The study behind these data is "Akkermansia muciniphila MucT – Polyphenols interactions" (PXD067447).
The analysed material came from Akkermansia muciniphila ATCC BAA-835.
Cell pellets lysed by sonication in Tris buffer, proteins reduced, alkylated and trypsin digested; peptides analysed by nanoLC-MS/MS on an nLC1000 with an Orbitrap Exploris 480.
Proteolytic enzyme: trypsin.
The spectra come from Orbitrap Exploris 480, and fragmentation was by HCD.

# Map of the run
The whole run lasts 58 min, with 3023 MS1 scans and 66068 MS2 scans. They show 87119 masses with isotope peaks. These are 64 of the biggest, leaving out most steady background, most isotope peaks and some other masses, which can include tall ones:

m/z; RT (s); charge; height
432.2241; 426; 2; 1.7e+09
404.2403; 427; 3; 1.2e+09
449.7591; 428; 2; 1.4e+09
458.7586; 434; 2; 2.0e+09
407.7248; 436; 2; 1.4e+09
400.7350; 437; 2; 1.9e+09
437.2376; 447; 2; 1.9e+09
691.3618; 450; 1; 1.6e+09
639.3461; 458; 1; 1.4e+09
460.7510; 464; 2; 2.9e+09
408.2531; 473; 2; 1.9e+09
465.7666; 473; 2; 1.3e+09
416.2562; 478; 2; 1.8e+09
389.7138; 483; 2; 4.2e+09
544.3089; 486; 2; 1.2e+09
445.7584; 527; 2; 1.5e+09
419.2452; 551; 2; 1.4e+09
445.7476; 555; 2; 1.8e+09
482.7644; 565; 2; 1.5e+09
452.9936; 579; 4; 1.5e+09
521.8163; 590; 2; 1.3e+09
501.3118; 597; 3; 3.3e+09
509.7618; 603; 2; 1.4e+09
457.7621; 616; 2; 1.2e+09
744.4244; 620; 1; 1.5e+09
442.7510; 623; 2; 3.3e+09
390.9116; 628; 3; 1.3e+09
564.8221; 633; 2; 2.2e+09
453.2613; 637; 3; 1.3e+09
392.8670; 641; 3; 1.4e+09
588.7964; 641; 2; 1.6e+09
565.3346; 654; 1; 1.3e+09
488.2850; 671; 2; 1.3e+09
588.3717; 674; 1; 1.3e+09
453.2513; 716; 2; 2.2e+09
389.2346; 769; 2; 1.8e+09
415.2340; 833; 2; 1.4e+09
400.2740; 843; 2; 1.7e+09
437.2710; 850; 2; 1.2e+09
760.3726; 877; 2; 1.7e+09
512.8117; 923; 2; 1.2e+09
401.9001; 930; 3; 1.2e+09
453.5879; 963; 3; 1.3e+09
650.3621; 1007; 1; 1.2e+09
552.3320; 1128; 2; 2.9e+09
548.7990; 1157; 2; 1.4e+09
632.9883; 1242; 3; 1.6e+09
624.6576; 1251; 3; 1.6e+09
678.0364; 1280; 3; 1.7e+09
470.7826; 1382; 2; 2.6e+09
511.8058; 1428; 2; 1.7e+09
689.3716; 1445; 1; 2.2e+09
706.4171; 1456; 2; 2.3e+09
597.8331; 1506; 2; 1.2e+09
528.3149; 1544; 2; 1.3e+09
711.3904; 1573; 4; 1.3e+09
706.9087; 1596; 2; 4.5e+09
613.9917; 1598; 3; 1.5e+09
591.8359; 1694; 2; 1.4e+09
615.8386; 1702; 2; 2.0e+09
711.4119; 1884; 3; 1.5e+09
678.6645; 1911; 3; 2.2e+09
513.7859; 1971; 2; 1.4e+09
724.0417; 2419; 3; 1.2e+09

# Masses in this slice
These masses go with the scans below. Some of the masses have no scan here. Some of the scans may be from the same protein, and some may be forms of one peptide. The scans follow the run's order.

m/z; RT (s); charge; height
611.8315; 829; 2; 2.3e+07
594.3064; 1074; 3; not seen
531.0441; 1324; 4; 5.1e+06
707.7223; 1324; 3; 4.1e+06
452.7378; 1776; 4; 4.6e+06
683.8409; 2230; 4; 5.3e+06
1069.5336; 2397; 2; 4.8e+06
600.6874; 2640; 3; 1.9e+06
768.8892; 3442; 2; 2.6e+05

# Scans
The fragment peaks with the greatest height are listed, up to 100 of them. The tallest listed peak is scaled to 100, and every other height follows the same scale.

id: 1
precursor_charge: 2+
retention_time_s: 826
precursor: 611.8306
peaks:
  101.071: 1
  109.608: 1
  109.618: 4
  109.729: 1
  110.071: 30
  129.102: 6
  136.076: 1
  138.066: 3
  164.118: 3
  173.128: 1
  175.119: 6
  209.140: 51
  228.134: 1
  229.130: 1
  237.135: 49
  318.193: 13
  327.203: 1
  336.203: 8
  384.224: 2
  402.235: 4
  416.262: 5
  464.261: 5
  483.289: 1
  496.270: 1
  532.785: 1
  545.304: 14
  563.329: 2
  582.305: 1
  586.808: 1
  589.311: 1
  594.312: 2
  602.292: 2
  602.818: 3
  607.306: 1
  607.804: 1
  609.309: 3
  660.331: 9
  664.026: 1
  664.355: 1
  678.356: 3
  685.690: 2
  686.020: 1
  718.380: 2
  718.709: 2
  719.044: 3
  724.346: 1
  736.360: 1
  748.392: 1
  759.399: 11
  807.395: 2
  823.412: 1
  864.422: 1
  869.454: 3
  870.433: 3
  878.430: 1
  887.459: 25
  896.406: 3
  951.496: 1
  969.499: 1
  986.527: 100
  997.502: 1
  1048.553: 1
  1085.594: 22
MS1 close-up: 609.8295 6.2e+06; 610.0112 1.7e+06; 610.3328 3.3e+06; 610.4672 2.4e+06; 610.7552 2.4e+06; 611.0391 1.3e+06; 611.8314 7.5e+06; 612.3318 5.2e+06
Peak assignments: 986.527 is y9 | 209.140 is a2 | 237.135 is b2 | 110.071 is immonium H | 887.459 is y8 | 1085.594 is y10 | 545.304 is y5 | 318.193 is b3-H2O | 759.399 is y7 | 660.331 is y6 | 336.203 is b3 | 175.119 is y1 | 416.262 is y4 | 464.261 is b4 | 870.433 is y8-NH3 | 678.356 is b6 | 869.454 is y8-H2O | 563.329 is b5 | 807.395 is b7 | 101.071 is immonium Q | 228.134 is internal VQ | 864.422 is b8 | 229.130 is y2-NH3 | 327.203 is internal VVQ | 969.499 is y9-NH3
ID: HVVQVDEGIAR
How sure: 99%
Source protein: PUA domain containing protein (Amuc_1818, B2UN25)

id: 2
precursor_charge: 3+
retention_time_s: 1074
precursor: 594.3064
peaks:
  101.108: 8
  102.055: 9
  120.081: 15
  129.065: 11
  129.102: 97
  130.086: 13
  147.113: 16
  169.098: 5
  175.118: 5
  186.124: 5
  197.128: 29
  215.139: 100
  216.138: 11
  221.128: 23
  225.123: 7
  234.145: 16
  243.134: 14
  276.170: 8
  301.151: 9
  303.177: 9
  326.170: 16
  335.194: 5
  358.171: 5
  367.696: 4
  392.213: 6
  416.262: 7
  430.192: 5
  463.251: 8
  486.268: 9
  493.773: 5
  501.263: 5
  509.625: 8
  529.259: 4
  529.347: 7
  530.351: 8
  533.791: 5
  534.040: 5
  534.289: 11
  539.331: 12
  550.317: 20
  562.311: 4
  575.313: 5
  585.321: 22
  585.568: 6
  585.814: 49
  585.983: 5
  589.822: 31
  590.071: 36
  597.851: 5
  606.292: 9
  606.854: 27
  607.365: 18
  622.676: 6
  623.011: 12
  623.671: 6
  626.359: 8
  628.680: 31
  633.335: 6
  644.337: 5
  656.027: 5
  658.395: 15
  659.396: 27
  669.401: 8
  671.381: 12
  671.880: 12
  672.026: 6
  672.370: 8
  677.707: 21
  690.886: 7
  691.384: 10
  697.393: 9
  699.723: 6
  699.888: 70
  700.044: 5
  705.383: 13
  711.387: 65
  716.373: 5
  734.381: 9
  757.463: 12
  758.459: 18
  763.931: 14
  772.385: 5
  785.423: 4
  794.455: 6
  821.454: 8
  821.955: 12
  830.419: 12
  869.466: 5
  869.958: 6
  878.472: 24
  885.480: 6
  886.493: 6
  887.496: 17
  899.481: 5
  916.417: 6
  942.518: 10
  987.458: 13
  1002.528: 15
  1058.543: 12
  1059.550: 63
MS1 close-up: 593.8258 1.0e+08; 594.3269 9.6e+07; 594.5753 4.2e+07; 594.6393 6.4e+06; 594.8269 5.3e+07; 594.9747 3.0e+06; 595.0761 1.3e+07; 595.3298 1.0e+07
Peak assignments: 987.458 is b9 | 539.331 is y5 | 102.055 is immonium E | 697.393 is y7 | 626.359 is y6 | 794.455 is y8 | 916.417 is b8 | 186.124 is y3++ | 175.118 is y1
ID: MEGIRAEEAPASPAPVR
How sure: 90%
Source protein: PUA domain containing protein (Amuc_1818, B2UN25)
Probably co-isolated: KGDEVEIIAGR (2+), giving 301.151 is b3 | 303.177 is y3 | 416.262 is y4 | 430.192 is b4 | 529.259 is b5 | 529.347 is y5 | 886.493 is y8 | 1058.543 is y10

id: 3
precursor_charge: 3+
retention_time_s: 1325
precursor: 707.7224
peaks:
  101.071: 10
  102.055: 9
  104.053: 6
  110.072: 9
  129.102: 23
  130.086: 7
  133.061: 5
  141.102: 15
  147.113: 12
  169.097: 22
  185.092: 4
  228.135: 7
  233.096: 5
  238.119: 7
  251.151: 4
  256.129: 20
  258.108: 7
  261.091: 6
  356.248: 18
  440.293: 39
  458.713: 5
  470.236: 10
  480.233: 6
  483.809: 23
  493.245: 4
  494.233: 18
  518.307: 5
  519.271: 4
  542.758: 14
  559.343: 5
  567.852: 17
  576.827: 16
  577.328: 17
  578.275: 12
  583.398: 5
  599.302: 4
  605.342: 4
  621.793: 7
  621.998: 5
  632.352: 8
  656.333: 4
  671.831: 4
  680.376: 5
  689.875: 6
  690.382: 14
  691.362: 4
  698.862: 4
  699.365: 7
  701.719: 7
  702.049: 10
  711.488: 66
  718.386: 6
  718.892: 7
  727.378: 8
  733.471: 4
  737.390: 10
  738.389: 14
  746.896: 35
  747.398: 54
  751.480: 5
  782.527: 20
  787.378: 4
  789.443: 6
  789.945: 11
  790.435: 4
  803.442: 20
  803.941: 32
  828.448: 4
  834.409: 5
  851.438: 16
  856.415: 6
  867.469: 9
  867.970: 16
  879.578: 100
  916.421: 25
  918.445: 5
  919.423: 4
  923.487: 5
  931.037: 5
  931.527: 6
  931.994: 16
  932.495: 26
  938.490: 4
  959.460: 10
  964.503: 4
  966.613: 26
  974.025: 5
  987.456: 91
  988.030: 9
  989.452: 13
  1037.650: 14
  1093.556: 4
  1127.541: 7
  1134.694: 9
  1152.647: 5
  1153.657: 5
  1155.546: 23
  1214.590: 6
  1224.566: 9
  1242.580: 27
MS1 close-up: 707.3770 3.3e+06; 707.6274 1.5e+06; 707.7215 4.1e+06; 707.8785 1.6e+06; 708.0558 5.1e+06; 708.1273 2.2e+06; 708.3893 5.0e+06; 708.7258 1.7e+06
Compared with scan 2, the neutral mass is about 340.25 Da heavier. The peaks in common include that scan's b8 and b9. Moved by the same mass, divided by the ion's charge: scan 2's y3++ to 356.248 (y6++ here), y5 to 879.578 (y8 here), y6 to 966.613 (y9 here), y7 to 1037.650 (y10 here), y8 to 1134.694 (y11 here).
Peak assignments: 879.578 is y8 | 987.456 is b9 | 711.488 is y6 | 440.293 is y8++ | 1242.580 is b12 | 966.613 is y9 | 916.421 is b8 | 1155.546 is b11 | 483.809 is y9++ | 129.102 is y1-H2O | 169.097 is internal AP | 782.527 is y7 | 256.129 is internal PAS | 494.233 is b9++ | 356.248 is y6++ | 567.852 is y11++ | 141.102 is internal AP-CO | 542.758 is b10++ | 1037.650 is y10 | 147.113 is y1 | 578.275 is b11++ | 702.049 is prec-NH3+++ | 959.460 is a9 | 988.030 is b19++ | 1224.566 is b12-H2O | 1134.694 is y11 | 102.055 is immonium E | 130.086 is y1-NH3 | 621.793 is b12++ | 238.119 is internal PAS-H2O | 701.719 is prec-H2O+++ | 261.091 is b2 | 104.053 is immonium M | 1214.590 is a12 | 233.096 is a2 | 931.037 is y18++ | 458.713 is b8++ | 559.343 is y11-NH3++ | 185.092 is internal SP | 787.378 is b7 | 938.490 is b18++
ID: MEGIRAEEAPASPAPVRLVK
How sure: 99%
Source protein: PUA domain containing protein (Amuc_1818, B2UN25)

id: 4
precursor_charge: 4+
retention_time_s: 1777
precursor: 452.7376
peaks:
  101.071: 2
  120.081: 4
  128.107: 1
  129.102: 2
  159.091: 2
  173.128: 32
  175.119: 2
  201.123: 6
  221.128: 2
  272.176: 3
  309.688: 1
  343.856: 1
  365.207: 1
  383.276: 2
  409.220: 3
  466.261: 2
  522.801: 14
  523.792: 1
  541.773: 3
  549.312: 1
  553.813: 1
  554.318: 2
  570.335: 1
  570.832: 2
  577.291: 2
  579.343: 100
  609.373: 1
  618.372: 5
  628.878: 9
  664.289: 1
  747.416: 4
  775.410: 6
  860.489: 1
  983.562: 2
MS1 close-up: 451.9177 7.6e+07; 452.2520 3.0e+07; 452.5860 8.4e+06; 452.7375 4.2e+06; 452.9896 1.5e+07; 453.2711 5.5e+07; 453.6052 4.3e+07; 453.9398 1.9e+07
Peak assignments: 120.081 is immonium F | 409.220 is y3 | 541.773 is b9++ | 577.291 is b10++ | 101.071 is a1 | 175.119 is y1
ID: QRIDFVHADAFVYAR
How sure: 90%
Source protein: PUA domain containing protein (Amuc_1818, B2UN25)

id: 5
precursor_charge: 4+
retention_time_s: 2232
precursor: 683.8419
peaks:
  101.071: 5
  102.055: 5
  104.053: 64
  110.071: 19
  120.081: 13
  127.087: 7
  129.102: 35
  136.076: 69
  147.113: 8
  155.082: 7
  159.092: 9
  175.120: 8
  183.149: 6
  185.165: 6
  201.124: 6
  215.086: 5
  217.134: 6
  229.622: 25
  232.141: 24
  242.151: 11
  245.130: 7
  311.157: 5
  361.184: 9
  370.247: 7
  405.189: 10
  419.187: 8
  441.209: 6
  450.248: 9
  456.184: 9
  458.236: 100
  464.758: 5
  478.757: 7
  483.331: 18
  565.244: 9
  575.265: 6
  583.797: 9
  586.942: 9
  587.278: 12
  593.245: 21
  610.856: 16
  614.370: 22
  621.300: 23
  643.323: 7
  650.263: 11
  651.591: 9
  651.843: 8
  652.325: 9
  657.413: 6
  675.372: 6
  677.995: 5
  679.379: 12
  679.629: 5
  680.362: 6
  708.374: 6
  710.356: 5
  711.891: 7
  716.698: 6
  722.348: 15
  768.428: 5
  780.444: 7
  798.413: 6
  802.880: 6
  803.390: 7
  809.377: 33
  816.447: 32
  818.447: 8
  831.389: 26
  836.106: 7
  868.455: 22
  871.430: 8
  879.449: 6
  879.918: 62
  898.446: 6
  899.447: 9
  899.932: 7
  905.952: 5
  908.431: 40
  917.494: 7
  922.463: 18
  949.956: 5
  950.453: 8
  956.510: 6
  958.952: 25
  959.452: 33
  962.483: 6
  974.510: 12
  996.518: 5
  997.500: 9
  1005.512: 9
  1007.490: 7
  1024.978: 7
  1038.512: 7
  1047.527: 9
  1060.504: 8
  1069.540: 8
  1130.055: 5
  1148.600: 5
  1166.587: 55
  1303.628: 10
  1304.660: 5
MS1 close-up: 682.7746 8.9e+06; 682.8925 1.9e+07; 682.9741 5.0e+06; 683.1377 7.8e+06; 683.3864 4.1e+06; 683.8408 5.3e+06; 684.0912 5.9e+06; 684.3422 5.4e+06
Peak assignments: 458.236 is y4 | 136.076 is immonium Y | 104.053 is immonium M | 879.918 is y15++ | 1166.587 is y10 | 908.431 is y16++ | 959.452 is y17++ iso1 | 809.377 is y7 | 816.447 is b7 | 831.389 is y14++ | 958.952 is y17++ | 229.622 is y4++ | 232.141 is y2 | 621.300 is y5 | 614.370 is b5 | 593.245 is internal PGWDH | 110.071 is immonium H | 922.463 is y8 | 483.331 is b4 | 722.348 is y6 | 120.081 is immonium F | 974.510 is b9 | 587.278 is y15+++ iso1 | 242.151 is internal LQ | 405.189 is y7++ | 1303.628 is y11 | 361.184 is y3 | 652.325 is y11++ | 456.184 is internal PGWD | 1047.527 is b19-H2O++ | 586.942 is y15+++ | 450.248 is b8-H2O++ | 583.797 is y10++ | 997.500 is b18-NH3++ | 159.092 is immonium W | 1069.540 is y9 | 175.120 is y1 | 950.453 is y17-H2O++ iso1 | 370.247 is b3 | 245.130 is internal IM | 643.323 is y11-H2O++ | 155.082 is internal GP | 478.757 is b9-H2O++ | 917.494 is b8 | 127.087 is internal GP-CO | 441.209 is y4-NH3 | 201.124 is internal LS | 956.510 is b9-H2O | 962.483 is b17++ | 802.880 is y13++ | 102.055 is immonium E | 311.157 is y5++ | 101.071 is immonium Q | 905.952 is b16++ | 949.956 is y17-H2O++
ID: KLQIMAMTGPGWDHPFLSTYPEGR
How sure: 99%
Source protein: PUA domain containing protein (Amuc_1818, B2UN25)

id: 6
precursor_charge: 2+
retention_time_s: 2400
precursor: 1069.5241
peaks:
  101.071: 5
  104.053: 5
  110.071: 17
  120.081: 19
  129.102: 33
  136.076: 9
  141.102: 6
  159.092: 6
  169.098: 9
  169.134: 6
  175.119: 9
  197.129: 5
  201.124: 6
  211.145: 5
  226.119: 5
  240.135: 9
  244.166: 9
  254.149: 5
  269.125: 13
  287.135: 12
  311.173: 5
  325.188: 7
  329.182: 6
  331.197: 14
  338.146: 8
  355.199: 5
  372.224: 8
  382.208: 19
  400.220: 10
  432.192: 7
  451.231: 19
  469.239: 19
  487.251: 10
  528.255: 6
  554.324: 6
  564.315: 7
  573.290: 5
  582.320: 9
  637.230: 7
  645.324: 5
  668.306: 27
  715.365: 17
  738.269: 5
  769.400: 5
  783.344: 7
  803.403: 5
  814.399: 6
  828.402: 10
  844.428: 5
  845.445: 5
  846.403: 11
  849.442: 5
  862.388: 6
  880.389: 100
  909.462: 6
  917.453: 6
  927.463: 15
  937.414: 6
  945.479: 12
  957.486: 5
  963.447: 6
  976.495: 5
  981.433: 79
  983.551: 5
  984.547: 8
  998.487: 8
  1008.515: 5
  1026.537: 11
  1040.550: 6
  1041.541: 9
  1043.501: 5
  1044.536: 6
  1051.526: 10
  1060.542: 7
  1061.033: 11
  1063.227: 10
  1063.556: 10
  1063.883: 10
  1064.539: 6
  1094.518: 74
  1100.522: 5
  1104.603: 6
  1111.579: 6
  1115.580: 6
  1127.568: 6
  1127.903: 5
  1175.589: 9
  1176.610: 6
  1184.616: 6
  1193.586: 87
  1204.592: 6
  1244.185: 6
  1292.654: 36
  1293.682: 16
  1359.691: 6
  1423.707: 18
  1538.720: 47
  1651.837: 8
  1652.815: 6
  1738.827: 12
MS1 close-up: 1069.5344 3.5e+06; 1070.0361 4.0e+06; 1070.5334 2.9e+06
Peak assignments: none
ID: unidentified

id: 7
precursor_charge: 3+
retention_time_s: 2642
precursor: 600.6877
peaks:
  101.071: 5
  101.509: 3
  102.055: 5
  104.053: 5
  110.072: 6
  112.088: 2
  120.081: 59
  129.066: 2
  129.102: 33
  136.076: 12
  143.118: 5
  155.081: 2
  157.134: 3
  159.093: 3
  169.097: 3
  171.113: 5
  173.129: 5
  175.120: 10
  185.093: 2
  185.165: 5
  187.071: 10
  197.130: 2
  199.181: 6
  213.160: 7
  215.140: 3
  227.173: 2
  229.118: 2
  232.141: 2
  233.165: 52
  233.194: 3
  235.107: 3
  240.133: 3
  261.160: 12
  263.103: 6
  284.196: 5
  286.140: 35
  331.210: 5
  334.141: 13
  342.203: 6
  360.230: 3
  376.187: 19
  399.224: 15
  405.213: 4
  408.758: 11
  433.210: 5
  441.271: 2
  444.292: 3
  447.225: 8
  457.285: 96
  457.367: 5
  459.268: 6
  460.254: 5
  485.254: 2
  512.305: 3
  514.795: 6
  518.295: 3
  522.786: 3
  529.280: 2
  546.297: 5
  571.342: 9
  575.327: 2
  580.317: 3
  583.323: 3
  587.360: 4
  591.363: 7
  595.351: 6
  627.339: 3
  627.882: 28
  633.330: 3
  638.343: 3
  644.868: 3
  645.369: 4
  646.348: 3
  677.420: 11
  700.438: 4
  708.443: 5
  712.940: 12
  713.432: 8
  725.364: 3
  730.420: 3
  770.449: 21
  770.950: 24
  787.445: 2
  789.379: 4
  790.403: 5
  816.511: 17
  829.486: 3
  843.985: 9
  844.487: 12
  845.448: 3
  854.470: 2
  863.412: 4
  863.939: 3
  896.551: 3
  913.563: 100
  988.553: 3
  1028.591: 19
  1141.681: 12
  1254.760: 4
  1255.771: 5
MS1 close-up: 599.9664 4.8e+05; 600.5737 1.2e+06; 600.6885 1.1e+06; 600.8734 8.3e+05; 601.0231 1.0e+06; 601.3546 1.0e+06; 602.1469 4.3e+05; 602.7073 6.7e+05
Peak assignments: 913.563 is y8 | 457.285 is y8++ | 120.081 is immonium F | 233.165 is a2 | 286.140 is internal DAV | 627.882 is y11++ | 770.950 is y14++ iso1 | 770.449 is y14++ | 1028.591 is y9 | 376.187 is b3 | 816.511 is y7 | 399.224 is internal DAVL | 334.141 is internal FDA | 261.160 is b2 | 844.487 is y15++ iso1 | 712.940 is y13++ | 1141.681 is y10 | 408.758 is y7++ | 677.420 is y12++ | 187.071 is internal DA | 175.120 is y1 | 843.985 is y15++ | 571.342 is y10++ | 447.225 is b4 | 591.363 is y5 | 213.160 is internal VL | 263.103 is internal FD | 342.203 is internal LLD | 514.795 is y9++ | 171.113 is internal AV | 185.165 is internal VL-CO | 1255.771 is y11 iso1 | 433.210 is internal FDAV | 143.118 is internal AV-CO | 284.196 is internal AVL | 546.297 is b5 | 331.210 is y3 | 1254.760 is y11 | 360.230 is y6++ | 518.295 is a5 | 444.292 is y4 | 235.107 is internal FD-CO | 441.271 is internal VLLD | 232.141 is y2 | 229.118 is internal LD | 112.088 is immonium R-NH3
ID: LFDAVLLDPPKFIVGR
How sure: 99%
Source protein: PUA domain containing protein (Amuc_1818, B2UN25)

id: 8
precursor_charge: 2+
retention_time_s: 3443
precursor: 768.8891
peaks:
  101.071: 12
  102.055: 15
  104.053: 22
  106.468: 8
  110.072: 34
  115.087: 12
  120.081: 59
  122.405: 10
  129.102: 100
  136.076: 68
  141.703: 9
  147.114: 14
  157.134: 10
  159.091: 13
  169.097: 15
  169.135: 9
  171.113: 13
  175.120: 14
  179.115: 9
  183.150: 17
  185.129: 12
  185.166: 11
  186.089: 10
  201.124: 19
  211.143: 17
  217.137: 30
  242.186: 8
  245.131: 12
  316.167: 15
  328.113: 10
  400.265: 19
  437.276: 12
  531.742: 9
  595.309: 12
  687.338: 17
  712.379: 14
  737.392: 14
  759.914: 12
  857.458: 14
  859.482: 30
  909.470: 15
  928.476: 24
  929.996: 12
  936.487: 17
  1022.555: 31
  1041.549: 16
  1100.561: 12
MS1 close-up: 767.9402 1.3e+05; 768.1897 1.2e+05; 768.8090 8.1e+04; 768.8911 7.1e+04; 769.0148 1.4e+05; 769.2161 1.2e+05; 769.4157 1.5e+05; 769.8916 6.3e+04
Peak assignments: none
ID: no reliable match

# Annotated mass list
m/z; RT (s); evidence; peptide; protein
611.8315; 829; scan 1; HVVQVDEGIAR; PUA domain containing protein (B2UN25)
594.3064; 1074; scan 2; MEGIRAEEAPASPAPVR; PUA domain containing protein (B2UN25)
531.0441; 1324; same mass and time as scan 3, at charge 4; MEGIRAEEAPASPAPVRLVK; PUA domain containing protein (B2UN25)
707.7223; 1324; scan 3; MEGIRAEEAPASPAPVRLVK; PUA domain containing protein (B2UN25)
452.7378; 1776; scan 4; QRIDFVHADAFVYAR; PUA domain containing protein (B2UN25)
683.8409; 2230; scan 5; KLQIMAMTGPGWDHPFLSTYPEGR; PUA domain containing protein (B2UN25)
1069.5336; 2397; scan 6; no label; -
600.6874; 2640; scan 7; LFDAVLLDPPKFIVGR; PUA domain containing protein (B2UN25)
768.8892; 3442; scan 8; no label; -

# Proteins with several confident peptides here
- Scans 1, 2, 3, 4, 5 and 7: 6 peptides of PUA domain containing protein (Amuc_1818, B2UN25). These scans cover residues 193-223, 308-322, 330-345 and 400-423 of its 433 residues.